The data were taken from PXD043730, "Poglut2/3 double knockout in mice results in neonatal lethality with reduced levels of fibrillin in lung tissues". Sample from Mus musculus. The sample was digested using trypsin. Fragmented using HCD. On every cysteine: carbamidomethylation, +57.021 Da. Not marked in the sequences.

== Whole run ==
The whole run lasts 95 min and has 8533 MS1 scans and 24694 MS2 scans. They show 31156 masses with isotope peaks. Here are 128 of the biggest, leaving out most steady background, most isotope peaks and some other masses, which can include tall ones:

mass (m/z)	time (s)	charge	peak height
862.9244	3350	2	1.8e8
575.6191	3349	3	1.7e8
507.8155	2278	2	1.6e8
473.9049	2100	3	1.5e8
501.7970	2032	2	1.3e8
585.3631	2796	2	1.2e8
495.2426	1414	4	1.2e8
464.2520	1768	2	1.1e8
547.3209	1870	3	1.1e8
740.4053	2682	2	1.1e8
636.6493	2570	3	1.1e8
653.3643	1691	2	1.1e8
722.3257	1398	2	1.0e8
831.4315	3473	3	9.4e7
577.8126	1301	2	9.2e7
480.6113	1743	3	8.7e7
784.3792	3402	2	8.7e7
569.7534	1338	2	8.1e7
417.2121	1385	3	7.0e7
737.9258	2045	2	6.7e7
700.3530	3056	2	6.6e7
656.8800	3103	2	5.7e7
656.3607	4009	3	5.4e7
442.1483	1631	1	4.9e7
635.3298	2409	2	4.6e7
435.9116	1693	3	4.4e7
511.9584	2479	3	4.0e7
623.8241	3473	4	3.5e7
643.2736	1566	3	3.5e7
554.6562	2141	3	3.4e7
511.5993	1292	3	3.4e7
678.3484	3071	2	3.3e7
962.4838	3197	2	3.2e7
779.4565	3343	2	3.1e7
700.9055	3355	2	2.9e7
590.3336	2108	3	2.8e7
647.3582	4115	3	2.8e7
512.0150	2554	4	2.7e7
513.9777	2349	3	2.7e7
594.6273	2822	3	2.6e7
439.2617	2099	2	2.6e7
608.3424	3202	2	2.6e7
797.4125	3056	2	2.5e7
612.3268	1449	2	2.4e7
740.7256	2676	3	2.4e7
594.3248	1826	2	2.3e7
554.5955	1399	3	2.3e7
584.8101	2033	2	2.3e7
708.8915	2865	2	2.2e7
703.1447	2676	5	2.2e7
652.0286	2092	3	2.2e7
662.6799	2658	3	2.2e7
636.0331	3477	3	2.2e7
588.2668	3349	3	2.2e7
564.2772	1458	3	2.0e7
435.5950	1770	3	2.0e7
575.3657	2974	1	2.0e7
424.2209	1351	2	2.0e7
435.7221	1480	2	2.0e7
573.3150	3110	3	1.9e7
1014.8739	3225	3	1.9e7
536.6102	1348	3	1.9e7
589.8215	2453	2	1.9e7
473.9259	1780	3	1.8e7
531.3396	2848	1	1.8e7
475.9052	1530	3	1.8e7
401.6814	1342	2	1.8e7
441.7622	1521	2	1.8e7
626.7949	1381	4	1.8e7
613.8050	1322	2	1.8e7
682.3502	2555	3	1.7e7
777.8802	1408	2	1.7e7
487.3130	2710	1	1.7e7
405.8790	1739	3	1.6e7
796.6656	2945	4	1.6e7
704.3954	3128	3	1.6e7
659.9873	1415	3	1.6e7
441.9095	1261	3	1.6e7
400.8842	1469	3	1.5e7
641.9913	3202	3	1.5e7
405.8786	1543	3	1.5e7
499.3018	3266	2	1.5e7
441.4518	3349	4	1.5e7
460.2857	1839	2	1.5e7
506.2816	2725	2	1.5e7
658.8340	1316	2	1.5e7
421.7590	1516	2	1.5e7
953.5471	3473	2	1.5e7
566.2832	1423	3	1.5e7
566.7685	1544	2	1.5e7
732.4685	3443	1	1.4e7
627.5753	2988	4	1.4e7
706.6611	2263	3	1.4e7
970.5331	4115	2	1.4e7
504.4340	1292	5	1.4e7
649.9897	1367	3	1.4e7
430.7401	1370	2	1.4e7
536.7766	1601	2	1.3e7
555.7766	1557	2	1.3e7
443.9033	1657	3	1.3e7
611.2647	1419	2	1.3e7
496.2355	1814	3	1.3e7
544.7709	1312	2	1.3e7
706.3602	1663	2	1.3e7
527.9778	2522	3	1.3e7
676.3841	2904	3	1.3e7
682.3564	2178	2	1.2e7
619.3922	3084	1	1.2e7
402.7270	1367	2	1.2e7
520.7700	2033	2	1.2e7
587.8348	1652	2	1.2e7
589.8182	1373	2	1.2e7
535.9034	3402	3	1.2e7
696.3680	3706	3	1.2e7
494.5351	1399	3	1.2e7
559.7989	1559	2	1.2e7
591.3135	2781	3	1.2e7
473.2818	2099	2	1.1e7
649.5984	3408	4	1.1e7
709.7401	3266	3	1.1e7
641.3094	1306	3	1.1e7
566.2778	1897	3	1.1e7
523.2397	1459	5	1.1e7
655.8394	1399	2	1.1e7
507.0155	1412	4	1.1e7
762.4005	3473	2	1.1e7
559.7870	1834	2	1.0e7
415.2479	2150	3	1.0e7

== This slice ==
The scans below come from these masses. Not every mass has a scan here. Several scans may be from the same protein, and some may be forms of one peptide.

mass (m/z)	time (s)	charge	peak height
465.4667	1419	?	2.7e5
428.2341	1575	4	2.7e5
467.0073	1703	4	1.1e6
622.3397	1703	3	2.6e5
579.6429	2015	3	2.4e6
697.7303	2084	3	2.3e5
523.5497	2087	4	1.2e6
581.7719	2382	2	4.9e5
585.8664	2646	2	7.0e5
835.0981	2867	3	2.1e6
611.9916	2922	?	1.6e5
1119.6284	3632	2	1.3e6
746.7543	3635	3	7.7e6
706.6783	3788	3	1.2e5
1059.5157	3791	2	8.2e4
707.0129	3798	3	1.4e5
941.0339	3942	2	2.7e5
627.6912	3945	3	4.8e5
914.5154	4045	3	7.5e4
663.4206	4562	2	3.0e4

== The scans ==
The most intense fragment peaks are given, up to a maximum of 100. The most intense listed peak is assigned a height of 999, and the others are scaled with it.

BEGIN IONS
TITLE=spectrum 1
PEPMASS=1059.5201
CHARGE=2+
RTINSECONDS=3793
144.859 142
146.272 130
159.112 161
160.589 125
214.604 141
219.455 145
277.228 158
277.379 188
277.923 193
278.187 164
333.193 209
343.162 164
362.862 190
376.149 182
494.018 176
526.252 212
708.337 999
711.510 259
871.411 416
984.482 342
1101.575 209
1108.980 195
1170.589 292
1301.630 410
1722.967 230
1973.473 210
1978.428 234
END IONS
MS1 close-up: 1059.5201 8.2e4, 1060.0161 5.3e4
Ions assigned: 333.19 y2 +WK | 708.34 y5 +PDY | 871.41 y6 +Y | 984.48 y7 +L | 1170.59 y9 +SV | 1301.63 y10 +M | 343.16 b4-H2O | 159.11 a2 | 376.15 int YPD
Matches:
1. SVSSVDELMSVLYPDYWK	probable

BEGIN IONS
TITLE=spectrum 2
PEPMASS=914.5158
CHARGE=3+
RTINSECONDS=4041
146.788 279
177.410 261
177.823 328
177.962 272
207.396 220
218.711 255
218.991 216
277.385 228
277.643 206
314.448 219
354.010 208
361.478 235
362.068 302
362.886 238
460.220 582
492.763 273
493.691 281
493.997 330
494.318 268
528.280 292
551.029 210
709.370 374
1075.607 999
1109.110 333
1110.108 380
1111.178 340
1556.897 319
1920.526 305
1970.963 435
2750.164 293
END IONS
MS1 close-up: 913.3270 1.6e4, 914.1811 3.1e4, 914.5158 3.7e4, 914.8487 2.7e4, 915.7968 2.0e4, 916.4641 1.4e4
Ions assigned: 709.37 y6 | 1556.90 y13 | 1075.61 y19++ | 460.22 b5-H2O
Matches:
1. GYGTVIPPQASLVFYVLLLDVHNPK selected as M+1	uncertain

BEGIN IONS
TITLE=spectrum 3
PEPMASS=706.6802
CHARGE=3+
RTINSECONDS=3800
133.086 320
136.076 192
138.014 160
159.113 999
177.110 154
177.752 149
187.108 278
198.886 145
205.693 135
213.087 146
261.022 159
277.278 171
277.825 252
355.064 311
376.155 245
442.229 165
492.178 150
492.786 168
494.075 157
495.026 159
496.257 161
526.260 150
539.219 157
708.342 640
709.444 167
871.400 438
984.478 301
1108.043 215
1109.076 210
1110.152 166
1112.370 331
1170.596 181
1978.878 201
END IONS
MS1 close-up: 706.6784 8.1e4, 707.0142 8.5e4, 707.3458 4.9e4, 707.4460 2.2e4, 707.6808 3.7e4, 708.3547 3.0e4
Same neutral mass as scan 1, in a different charge state and at about the same time. Recurring here: scan 1's y5, y6, y7 and y9.
Ions assigned: 496.26 y3 +YWK | 708.34 y5 +PD | 871.40 y6 +Y | 984.48 y7 +L | 1170.60 y9 +SV | 187.11 b2 +SV | 442.23 b5-H2O | 159.11 a2 | 213.09 int PD | 539.22 int YPDY | 136.08 imm Y
Matches:
1. SVSSVDELMSVLYPDYWK	probable

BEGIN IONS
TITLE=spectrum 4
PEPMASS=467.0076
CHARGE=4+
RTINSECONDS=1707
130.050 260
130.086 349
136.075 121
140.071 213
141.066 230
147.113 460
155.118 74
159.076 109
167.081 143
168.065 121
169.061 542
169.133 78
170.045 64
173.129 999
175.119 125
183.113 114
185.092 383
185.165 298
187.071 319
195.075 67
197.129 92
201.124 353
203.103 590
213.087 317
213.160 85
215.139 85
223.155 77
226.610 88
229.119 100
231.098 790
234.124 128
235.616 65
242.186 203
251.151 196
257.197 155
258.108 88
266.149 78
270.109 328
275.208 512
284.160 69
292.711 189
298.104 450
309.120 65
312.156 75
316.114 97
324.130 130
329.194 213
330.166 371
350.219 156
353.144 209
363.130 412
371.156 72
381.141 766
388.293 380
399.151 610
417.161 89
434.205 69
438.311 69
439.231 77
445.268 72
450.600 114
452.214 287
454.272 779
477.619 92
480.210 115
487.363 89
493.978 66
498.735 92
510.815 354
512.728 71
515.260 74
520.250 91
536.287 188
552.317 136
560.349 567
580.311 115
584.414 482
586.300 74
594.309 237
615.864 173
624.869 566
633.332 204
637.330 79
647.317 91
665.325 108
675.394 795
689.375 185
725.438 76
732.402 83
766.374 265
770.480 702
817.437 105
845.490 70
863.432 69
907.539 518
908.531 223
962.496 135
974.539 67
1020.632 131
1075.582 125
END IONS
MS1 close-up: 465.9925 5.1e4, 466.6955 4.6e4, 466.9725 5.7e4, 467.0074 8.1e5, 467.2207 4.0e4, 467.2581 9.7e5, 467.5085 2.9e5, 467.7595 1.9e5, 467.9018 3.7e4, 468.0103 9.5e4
Ions assigned: 147.11 y1 +K | 275.21 y2 +K | 388.29 y3 +I | 487.36 y4 +V | 584.41 y5 +P | 292.71 y5++ | 770.48 y7 +GE | 907.54 y8 +H | 454.27 y8++ | 510.82 y9++ +I | 560.35 y10++ +V | 624.87 y11++ +E | 675.39 y12++ +T | 450.60 y12+++ | 187.07 b2 +EG | 316.11 b3 +E | 417.16 b4 +T | 130.09 y1-NH3 | 257.20 y2-H2O | 445.27 y8-H2O++ | 615.86 y11-H2O++ | 169.06 b2-H2O | 298.10 b3-H2O | 399.15 b4-H2O | 159.08 a2 | 169.13 int PV-CO | 173.13 int TV-CO | 183.11 int TV-H2O | 185.17 int VI-CO | 197.13 int PV | 201.12 int TV | 203.10 int ET-CO | 213.09 int ET-H2O | 213.16 int VI | 223.16 int IH-CO | 229.12 int EV | 231.10 int ET | 242.19 int IK | 251.15 int IH | 312.16 int ETV-H2O | 324.13 int HGE | 330.17 int ETV | 350.22 int VIH | 438.31 int PVIK
Matches:
1. EGETVTEVIHGEPVIKK	secure

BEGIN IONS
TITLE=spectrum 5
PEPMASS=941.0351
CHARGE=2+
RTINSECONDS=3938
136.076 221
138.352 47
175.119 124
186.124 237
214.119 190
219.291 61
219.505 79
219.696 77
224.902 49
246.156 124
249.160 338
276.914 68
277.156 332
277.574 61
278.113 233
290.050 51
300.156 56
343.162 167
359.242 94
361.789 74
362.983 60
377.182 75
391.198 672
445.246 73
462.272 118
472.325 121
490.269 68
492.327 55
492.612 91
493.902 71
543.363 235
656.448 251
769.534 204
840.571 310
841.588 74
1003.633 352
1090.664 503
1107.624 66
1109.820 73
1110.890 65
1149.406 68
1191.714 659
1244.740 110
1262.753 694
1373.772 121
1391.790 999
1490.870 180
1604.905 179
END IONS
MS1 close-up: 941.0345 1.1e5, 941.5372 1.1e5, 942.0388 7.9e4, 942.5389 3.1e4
Ions assigned: 175.12 y1 +R | 246.16 y2 +A | 359.24 y3 +L | 472.33 y4 +L | 543.36 y5 +A | 656.45 y6 +L | 769.53 y7 +L | 840.57 y8 +A | 1003.63 y9 +Y | 1090.66 y10 +S | 1191.71 y11 +T | 1262.75 y12 +A | 1391.79 y13 +E | 1490.87 y14 +V | 1604.91 y15 +N | 277.16 b2 +LY | 391.20 b3 +N | 490.27 b4 +V | 1244.74 y12-H2O | 1373.77 y13-H2O | 249.16 a2 | 462.27 a4 | 186.12 int NV-CO | 214.12 int NV | 278.11 int YN | 300.16 int VEA | 343.16 int NVE | 377.18 int YNV | 136.08 imm Y
Matches:
1. LYNVEATSYALLALLAR	secure

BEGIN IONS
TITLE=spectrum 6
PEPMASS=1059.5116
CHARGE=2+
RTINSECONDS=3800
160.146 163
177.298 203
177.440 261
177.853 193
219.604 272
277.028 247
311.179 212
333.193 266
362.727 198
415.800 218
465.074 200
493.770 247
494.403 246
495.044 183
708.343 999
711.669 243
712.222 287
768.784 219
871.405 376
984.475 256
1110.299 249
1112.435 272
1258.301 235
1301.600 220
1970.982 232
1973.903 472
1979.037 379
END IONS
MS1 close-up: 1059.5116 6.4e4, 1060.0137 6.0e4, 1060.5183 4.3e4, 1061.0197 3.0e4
The same neutral mass as scan 3, at another charge and at about the same time. Recurring here: scan 3's y5, y6 and y7.
Ions assigned: 333.19 y2 +WK | 708.34 y5 +PDY | 871.41 y6 +Y | 984.48 y7 +L | 1301.60 y10 +MSV
Matches:
1. SVSSVDELMSVLYPDYWK	probable

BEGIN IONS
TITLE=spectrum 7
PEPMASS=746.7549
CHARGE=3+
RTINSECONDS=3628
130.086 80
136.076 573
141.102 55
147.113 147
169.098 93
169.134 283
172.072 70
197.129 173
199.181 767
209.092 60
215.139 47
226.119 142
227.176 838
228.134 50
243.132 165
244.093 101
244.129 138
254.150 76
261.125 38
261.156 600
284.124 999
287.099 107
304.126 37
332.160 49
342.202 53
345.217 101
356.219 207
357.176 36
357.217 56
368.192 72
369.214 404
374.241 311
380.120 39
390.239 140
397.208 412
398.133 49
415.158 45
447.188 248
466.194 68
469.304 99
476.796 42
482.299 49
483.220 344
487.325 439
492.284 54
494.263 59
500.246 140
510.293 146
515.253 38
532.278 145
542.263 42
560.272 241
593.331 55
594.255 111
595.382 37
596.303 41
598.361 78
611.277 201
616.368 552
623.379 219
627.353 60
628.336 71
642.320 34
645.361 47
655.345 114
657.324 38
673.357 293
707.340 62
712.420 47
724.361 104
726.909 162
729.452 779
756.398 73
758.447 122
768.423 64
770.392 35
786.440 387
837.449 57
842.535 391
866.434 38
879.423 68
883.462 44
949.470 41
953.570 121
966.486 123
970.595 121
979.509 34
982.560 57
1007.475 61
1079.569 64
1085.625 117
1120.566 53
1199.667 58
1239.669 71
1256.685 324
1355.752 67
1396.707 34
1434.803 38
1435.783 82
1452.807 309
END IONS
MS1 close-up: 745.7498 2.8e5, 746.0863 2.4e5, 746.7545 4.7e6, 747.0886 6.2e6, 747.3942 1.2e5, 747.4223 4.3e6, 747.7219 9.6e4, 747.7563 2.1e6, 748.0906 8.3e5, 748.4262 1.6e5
Ions assigned: 147.11 y1 +K | 261.16 y2 +N | 374.24 y3 +L | 487.33 y4 +L | 616.37 y5 +E | 729.45 y6 +L | 842.54 y7 +L | 970.60 y8 +Q | 1085.63 y9 +D | 1199.67 y10 +N | 1256.69 y11 +G | 1355.75 y12 +V | 1452.81 y13 +P | 726.91 y13++ | 227.18 b2 +LL | 390.24 b3 +Y | 673.36 b6 +PAD | 786.44 b7 +I | 982.56 b9 +PV | 1396.71 b13 | 130.09 y1-NH3 | 244.13 y2-NH3 | 357.22 y3-NH3 | 598.36 y5-H2O | 712.42 y6-NH3 | 953.57 y8-NH3 | 476.80 y8-H2O++ | 1239.67 y11-NH3 | 1434.80 y13-H2O | 1435.78 y13-NH3 | 655.35 b6-H2O | 768.42 b7-H2O | 199.18 a2 | 645.36 a6 | 758.45 a7 | 141.10 int PA-CO | 169.10 int PA | 169.13 int PV-CO | 172.07 int GN | 197.13 int PV | 215.14 int LE-CO | 228.13 int LN | 243.13 int LE | 244.09 int DQ | 254.15 int PVG | 261.13 int YP | 284.12 int PAD | 287.10 int GND | 332.16 int YPA | 356.22 int LLE | 357.18 int DQL | 368.19 int PVGN | 397.21 int PADI | 415.16 int GNDQ | 447.19 int YPAD | 469.30 int LLEL | 483.22 int PVGND | 494.26 int PADIP | 593.33 int PADIPV | 611.28 int PVGNDQ | 136.08 imm Y
Matches:
1. LLYPADIPVGNDQLLELLNK	secure

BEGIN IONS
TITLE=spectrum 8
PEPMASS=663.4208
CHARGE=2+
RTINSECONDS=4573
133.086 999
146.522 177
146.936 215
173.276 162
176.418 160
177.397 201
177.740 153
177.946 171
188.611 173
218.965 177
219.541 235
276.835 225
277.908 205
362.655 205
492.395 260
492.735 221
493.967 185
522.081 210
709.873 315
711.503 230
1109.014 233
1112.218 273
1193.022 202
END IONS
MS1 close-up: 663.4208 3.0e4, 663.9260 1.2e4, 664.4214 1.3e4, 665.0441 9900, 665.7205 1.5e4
Ions assigned: none made
Matches: unassigned

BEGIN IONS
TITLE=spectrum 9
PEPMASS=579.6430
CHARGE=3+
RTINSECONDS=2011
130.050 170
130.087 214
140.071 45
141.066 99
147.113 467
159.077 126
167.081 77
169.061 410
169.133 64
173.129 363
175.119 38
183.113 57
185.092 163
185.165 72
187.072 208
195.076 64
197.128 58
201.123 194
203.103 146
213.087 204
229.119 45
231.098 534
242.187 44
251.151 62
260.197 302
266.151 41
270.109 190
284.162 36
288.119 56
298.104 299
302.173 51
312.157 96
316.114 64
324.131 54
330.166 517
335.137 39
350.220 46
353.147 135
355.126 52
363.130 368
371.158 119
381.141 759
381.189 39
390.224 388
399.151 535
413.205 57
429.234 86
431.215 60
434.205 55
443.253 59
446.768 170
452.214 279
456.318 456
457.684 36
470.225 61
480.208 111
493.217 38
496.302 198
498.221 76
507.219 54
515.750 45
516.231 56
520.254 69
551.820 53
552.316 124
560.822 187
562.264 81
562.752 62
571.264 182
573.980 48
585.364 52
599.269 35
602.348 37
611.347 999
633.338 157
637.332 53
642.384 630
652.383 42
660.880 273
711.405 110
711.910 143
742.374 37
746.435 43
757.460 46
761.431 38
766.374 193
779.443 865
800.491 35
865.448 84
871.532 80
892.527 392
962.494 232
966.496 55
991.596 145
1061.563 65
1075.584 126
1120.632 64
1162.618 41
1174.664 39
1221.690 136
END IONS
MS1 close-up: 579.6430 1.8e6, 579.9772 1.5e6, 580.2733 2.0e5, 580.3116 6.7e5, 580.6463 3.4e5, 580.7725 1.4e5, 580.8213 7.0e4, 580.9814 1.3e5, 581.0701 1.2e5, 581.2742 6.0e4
Compared with scan 4, the neutral mass is about 128.09 Da lighter. The peaks in common include scan 4's b2, b3 and y1. Shifted by that mass, divided by the ion's charge: scan 4's y3 to 260.20 (y2 here), y5 to 456.32 (y4 here), y7 to 642.38 (y6 here), y8 to 779.44 (y7 here), y8++ to 390.22 (y7++ here).
Ions assigned: 147.11 y1 +K | 260.20 y2 +I | 456.32 y4 +PV | 585.36 y5 +E | 642.38 y6 +G | 779.44 y7 +H | 390.22 y7++ | 892.53 y8 +I | 446.77 y8++ | 991.60 y9 +V | 496.30 y9++ | 1120.63 y10 +E | 560.82 y10++ | 1221.69 y11 +T | 611.35 y11++ | 660.88 y12++ +V | 711.41 y13++ +T | 187.07 b2 +EG | 316.11 b3 +E | 516.23 b5 +TV | 130.09 y1-NH3 | 242.19 y2-H2O | 761.43 y7-H2O | 551.82 y10-H2O++ | 602.35 y11-H2O++ | 169.06 b2-H2O | 298.10 b3-H2O | 399.15 b4-H2O | 498.22 b5-H2O | 599.27 b6-H2O | 159.08 a2 | 288.12 a3 | 169.13 int PV-CO | 173.13 int TV-CO | 183.11 int TV-H2O | 197.13 int PV | 201.12 int TV | 203.10 int ET-CO | 213.09 int ET-H2O | 229.12 int EV | 231.10 int ET | 251.15 int IH | 284.16 int TVT-H2O | 302.17 int TVT | 312.16 int ETV-H2O | 324.13 int HGE | 330.17 int ETV | 350.22 int VIH | 429.23 int VTEV | 431.22 int ETVT | 443.25 int TEVI | 711.91 y13++ isotope
Matches:
1. EGETVTEVIHGEPVIK	secure

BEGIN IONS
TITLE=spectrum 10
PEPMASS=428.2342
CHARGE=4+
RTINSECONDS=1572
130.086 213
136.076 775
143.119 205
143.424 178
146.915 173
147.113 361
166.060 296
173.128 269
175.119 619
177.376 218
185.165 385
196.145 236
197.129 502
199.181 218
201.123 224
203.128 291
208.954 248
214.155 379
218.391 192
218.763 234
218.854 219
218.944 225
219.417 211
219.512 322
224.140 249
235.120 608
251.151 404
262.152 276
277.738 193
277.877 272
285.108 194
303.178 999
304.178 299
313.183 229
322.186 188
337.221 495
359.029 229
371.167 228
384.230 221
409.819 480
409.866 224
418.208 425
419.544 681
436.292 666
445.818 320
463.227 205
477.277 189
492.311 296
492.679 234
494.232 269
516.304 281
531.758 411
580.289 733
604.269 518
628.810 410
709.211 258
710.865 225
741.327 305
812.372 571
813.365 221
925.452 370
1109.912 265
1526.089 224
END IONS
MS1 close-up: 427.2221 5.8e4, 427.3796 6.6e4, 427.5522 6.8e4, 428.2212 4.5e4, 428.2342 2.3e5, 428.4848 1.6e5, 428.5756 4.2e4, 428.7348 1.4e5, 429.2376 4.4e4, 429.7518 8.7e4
Ions assigned: 175.12 y1 +R | 303.18 y3 +GA | 418.21 y4 +N(deam) | 604.27 y6 +GE | 741.33 y7 +H | 371.17 y7++ | 812.37 y8 +A | 925.45 y9 +L | 463.23 y9++ | 531.76 y10++ +H | 580.29 y11++ +P | 628.81 y12++ +P | 419.54 y12+++ | 224.14 b2-H2O | 337.22 b3-H2O | 436.29 b4-H2O | 384.23 b7-H2O++ | 214.16 a2 | 197.13 int VP | 235.12 int PH | 251.15 int HL | 322.19 int HLA
Matches:
1. QLIVPPHLAHGEN(deam)GAR	secure

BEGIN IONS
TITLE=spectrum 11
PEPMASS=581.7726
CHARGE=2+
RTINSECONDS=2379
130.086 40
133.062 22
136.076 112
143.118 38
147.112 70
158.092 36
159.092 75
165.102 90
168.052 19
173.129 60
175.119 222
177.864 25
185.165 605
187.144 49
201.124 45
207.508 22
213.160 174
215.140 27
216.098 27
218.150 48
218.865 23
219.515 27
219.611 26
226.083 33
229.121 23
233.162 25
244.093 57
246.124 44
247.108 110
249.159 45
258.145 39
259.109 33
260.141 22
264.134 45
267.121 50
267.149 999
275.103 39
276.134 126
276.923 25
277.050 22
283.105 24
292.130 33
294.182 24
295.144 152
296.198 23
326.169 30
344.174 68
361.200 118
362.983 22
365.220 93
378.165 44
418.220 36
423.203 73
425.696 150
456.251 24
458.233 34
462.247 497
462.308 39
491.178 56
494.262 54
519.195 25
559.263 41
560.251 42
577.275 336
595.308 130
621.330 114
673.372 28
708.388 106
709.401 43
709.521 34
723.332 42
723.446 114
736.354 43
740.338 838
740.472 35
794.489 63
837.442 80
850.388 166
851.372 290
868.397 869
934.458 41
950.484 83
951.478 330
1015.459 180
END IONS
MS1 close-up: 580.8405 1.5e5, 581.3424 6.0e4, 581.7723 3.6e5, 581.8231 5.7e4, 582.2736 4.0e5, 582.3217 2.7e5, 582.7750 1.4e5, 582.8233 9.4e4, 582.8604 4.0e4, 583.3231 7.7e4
Ions assigned: 175.12 y1 +R | 361.20 y2 +W | 462.25 y3 +T | 577.28 y4 +D | 740.34 y5 +Y | 868.40 y6 +Q | 1015.46 y7 +F | 295.14 b2 +FF | 423.20 b3 +Q | 158.09 y1-NH3 | 344.17 y2-NH3 | 559.26 y4-H2O | 560.25 y4-NH3 | 850.39 y6-H2O | 851.37 y6-NH3 | 425.70 y6-H2O++ | 267.15 a2 | 264.13 int QY-CO | 276.13 int FQ | 292.13 int QY | 136.08 imm Y | 159.09 imm W
Matches:
1. FFQYDTWR	secure

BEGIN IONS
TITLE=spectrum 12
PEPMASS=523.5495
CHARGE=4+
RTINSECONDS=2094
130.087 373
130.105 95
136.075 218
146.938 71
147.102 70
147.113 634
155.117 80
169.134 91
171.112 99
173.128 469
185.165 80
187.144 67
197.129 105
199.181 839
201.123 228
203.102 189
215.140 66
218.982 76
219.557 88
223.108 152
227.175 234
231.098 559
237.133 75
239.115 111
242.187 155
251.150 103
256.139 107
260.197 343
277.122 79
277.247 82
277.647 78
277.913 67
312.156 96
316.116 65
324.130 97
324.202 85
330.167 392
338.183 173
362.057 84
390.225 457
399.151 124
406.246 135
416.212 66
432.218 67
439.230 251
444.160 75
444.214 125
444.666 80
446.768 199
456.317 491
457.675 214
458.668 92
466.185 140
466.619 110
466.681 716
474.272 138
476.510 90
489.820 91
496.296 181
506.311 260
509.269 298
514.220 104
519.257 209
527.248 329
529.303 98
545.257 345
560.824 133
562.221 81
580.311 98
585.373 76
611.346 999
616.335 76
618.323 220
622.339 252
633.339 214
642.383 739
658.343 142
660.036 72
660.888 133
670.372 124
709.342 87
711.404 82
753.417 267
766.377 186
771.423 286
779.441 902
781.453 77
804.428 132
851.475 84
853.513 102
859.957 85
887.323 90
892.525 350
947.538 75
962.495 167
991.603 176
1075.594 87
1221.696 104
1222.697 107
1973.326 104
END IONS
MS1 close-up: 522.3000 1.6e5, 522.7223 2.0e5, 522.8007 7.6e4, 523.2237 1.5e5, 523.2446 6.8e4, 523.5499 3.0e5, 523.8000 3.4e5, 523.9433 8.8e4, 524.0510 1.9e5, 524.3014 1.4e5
Relative to scan 9, the neutral mass is about 354.26 Da heavier. The peaks in common include scan 9's y8++, y9, y9++, y10++, y11, y11++, y12++ and y13++. Moved by the same mass: scan 9's b3 to 670.37 (b6 here).
Ions assigned: 147.11 y1 +K | 260.20 y2 +I | 456.32 y4 +PV | 642.38 y6 +GE | 779.44 y7 +H | 390.23 y7++ | 892.53 y8 +I | 446.77 y8++ | 991.60 y9 +V | 496.30 y9++ | 560.82 y10++ +E | 1221.70 y11 +T | 611.35 y11++ | 660.89 y12++ +V | 711.40 y13++ +T | 804.43 y15++ +GE | 622.34 y17+++ +KE | 660.04 y18+++ +I | 227.18 b2 +LI | 670.37 b6 | 771.42 b7 +T | 130.09 y1-NH3 | 242.19 y2-H2O | 859.96 y16-H2O++ | 169.13 b3-H2O++ | 753.42 b7-H2O | 199.18 a2 | 173.13 int TV-CO | 197.13 int PV | 201.12 int TV | 203.10 int ET-CO | 231.10 int ET | 251.15 int IH | 312.16 int ETV-H2O | 316.12 int EGE | 324.13 int HGE | 330.17 int ETV | 1222.70 y11 isotope
Matches:
1. LIKEGETVTEVIHGEPVIK	secure

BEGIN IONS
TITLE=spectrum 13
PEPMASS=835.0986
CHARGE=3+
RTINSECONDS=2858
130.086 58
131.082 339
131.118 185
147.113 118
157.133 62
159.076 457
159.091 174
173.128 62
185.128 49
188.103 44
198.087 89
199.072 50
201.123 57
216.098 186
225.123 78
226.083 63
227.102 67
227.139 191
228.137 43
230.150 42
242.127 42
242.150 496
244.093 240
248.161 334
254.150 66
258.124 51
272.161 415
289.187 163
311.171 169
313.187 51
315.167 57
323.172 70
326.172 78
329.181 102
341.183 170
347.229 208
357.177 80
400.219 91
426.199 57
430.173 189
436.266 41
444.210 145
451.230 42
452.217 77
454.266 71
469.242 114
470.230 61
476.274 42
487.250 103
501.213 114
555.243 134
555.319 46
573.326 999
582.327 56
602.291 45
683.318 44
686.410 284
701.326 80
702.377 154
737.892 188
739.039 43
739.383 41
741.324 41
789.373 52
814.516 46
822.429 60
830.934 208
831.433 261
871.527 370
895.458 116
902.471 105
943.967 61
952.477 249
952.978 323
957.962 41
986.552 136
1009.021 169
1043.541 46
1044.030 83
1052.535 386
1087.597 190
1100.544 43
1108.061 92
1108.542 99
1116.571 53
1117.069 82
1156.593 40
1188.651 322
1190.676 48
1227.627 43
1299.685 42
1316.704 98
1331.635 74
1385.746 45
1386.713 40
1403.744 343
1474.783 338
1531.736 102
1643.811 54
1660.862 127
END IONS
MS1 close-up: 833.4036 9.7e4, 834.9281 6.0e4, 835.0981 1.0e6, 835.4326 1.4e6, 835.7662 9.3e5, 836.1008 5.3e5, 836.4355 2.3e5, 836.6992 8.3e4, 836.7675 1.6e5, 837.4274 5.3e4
Ions assigned: 147.11 y1 +K | 248.16 y2 +T | 347.23 y3 +V | 476.27 y4 +E | 573.33 y5 +P | 686.41 y6 +L | 814.52 y7 +K | 871.53 y8 +G | 436.27 y8++ | 986.55 y9 +D | 1087.60 y10 +T | 1188.65 y11 +T | 1316.70 y12 +Q | 1403.74 y13 +S | 702.38 y13++ | 1474.78 y14 +A | 737.89 y14++ | 1660.86 y15 +W | 830.93 y15++ | 895.46 y16++ +E | 952.48 y17++ +N | 1009.02 y18++ +I | 1052.54 y19++ +S | 1116.57 y20++ +Q | 159.08 b2 +SA | 272.16 b3 +L | 400.22 b4 +Q | 487.25 b5 +S | 1100.54 b10 | 130.09 y1-NH3 | 230.15 y2-H2O | 555.32 y5-H2O | 1299.69 y12-NH3 | 1385.75 y13-H2O | 1386.71 y13-NH3 | 1643.81 y15-NH3 | 822.43 y15-NH3++ | 943.97 y17-NH3++ | 1043.54 y19-H2O++ | 1044.03 y19-NH3++ | 1108.06 y20-NH3++ | 254.15 b3-H2O | 469.24 b5-H2O | 470.23 b5-NH3 | 582.33 b6-H2O | 131.08 a2 | 157.13 int AL-CO | 173.13 int SI-CO | 185.13 int AL | 188.10 int QS-CO | 198.09 int QS-H2O | 201.12 int SI | 216.10 int QS | 226.08 int NE-H2O | 227.10 int PE | 228.14 int IN | 242.15 int LQ | 244.09 int NE | 258.12 int WA | 311.17 int LQS-H2O | 313.19 int ALQ | 315.17 int SIN | 326.17 int PEV | 329.18 int LQS | 357.18 int INE | 430.17 int NEW | 444.21 int SINE | 501.21 int NEWA | 159.09 imm W | 831.43 y15++ isotope | 952.98 y17++ isotope | 1117.07 y20++ isotope
Matches:
1. SALQSINEWASQTTDGKLPEVTK	secure

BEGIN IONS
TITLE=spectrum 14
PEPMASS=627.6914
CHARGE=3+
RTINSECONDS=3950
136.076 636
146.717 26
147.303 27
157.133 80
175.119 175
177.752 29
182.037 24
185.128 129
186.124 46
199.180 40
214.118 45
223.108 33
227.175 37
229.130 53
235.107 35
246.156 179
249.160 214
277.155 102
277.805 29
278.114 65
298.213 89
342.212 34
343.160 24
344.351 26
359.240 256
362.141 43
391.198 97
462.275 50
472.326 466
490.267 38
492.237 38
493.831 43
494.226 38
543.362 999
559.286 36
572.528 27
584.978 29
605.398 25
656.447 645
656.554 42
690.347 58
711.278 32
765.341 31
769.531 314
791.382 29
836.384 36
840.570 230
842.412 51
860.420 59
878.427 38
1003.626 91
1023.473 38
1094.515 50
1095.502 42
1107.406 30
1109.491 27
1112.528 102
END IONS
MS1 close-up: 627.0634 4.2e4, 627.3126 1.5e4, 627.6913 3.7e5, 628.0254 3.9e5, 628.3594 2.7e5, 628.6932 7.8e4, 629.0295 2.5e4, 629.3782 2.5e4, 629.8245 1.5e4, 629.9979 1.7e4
The same neutral mass as scan 5, at another charge and at about the same time. The peaks in common include that scan's y2, y3, y4, y5, y6, y7, y8 and y9.
Ions assigned: 175.12 y1 +R | 246.16 y2 +A | 359.24 y3 +L | 472.33 y4 +L | 543.36 y5 +A | 656.45 y6 +L | 769.53 y7 +L | 840.57 y8 +A | 1003.63 y9 +Y | 277.16 b2 +LY | 391.20 b3 +N | 490.27 b4 +V | 690.35 b6 +EA | 878.43 b8 +TS | 1112.53 b10 +YA | 229.13 y2-NH3 | 342.21 y3-NH3 | 860.42 b8-H2O | 1023.47 b9-H2O | 1094.52 b10-H2O | 1095.50 b10-NH3 | 249.16 a2 | 462.28 a4 | 157.13 int AL-CO | 185.13 int AL | 186.12 int NV-CO | 199.18 int LL-CO | 214.12 int NV | 227.18 int LL | 235.11 int YA | 278.11 int YN | 298.21 int ALL | 343.16 int NVE | 136.08 imm Y
Matches:
1. LYNVEATSYALLALLAR	secure

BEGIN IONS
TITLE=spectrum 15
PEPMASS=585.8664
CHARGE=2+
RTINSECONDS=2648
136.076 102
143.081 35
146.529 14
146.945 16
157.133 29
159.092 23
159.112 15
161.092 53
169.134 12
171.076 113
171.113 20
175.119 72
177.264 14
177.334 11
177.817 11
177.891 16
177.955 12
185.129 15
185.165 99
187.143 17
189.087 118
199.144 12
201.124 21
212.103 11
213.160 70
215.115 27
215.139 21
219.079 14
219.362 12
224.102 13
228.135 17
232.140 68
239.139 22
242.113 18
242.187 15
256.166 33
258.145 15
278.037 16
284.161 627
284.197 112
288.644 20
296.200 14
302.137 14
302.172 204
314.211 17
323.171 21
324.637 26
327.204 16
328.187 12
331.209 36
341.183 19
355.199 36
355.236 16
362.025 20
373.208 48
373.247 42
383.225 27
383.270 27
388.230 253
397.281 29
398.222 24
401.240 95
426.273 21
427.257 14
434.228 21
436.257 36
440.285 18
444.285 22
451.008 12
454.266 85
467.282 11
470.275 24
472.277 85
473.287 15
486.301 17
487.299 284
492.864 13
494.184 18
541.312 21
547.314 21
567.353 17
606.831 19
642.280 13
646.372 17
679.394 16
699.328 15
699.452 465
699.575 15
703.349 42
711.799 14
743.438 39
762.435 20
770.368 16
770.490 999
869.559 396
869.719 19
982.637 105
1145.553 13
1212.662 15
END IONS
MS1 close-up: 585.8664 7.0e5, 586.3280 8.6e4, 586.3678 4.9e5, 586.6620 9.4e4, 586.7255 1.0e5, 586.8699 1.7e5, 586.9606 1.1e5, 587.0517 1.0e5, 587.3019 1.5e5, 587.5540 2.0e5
Ions assigned: 175.12 y1 +R | 232.14 y2 +G | 331.21 y3 +V | 388.23 y4 +G | 487.30 y5 +V | 699.45 y7 +IV | 770.49 y8 +A | 869.56 y9 +V | 982.64 y10 +L | 189.09 b2 +ST | 302.17 b3 +L | 401.24 b4 +V | 472.28 b5 +A | 215.12 y2-NH3 | 470.28 y5-NH3 | 171.08 b2-H2O | 284.16 b3-H2O | 383.23 b4-H2O | 454.27 b5-H2O | 567.35 b6-H2O | 161.09 a2 | 373.25 a4 | 444.29 a5 | 157.13 int AI-CO | 171.11 int VA | 185.13 int AI | 185.17 int LV-CO | 187.14 int TL-CO | 199.14 int VV | 213.16 int LV | 215.14 int TL | 256.17 int VVG | 284.20 int LVA | 355.24 int VVGV | 397.28 int LVAI
Matches:
1. STLVAIVVGVGR	secure

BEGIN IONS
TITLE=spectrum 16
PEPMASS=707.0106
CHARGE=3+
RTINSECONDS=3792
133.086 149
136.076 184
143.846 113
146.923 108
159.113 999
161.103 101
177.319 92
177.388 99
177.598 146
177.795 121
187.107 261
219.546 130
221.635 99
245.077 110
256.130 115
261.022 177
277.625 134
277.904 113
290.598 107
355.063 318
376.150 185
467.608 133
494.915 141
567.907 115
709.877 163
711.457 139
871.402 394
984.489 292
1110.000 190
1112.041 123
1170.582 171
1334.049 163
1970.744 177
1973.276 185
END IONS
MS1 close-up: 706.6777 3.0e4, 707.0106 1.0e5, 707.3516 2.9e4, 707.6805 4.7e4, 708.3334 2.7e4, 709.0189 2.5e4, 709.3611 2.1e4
Ions assigned: 871.40 y6 | 984.49 y7 +L | 1170.58 y9 +SV | 187.11 b2 +SV | 256.13 b3-H2O | 159.11 a2 | 376.15 int YPD | 136.08 imm Y
Matches:
1. SVSSVDELMSVLYPDYWK selected as M+1	uncertain

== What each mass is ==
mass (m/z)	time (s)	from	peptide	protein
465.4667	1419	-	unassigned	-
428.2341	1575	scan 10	QLIVPPHLAHGEN(deam)GAR	Fkbp10
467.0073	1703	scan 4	EGETVTEVIHGEPVIKK	Postn
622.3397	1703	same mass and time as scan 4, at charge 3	EGETVTEVIHGEPVIKK	Postn
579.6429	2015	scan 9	EGETVTEVIHGEPVIK	Postn
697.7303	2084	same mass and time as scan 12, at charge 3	LIKEGETVTEVIHGEPVIK	Postn
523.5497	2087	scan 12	LIKEGETVTEVIHGEPVIK	Postn
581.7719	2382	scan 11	FFQYDTWR	Igf2
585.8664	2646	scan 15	STLVAIVVGVGR	Fkbp10
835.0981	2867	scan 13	SALQSINEWASQTTDGKLPEVTK	Serpinh1
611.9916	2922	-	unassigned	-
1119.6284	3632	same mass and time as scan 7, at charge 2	LLYPADIPVGNDQLLELLNK	Postn
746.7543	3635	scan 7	LLYPADIPVGNDQLLELLNK	Postn
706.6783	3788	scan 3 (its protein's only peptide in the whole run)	SVSSVDELMSVLYPDYWK	Vegfc (rests on one peptide)
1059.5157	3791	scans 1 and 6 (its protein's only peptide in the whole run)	SVSSVDELMSVLYPDYWK	Vegfc (rests on one peptide)
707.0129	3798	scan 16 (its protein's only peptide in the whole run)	SVSSVDELMSVLYPDYWK selected as M+1 (uncertain)	Vegfc, if the peptide is right (rests on one peptide)
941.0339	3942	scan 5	LYNVEATSYALLALLAR	C3 of Bos taurus, a contaminant
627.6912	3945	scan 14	LYNVEATSYALLALLAR	C3 of Bos taurus, a contaminant
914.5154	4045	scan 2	GYGTVIPPQASLVFYVLLLDVHNPK selected as M+1 (uncertain)	Fkbp10, if the peptide is right
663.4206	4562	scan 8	unassigned	-

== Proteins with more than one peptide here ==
- Scans 4, 7, 9 and 12: 4 peptides of Periostin (Postn, Q62009). These scans cover residues 629-648 and 715-734 of its 838 residues.
- Scans 10 and 15: 2 peptides of Peptidyl-prolyl cis-trans isomerase FKBP10 (Fkbp10, Q61576). These scans cover residues 85-96 and 452-467 of its 581 residues. Scan 2 may belong here too.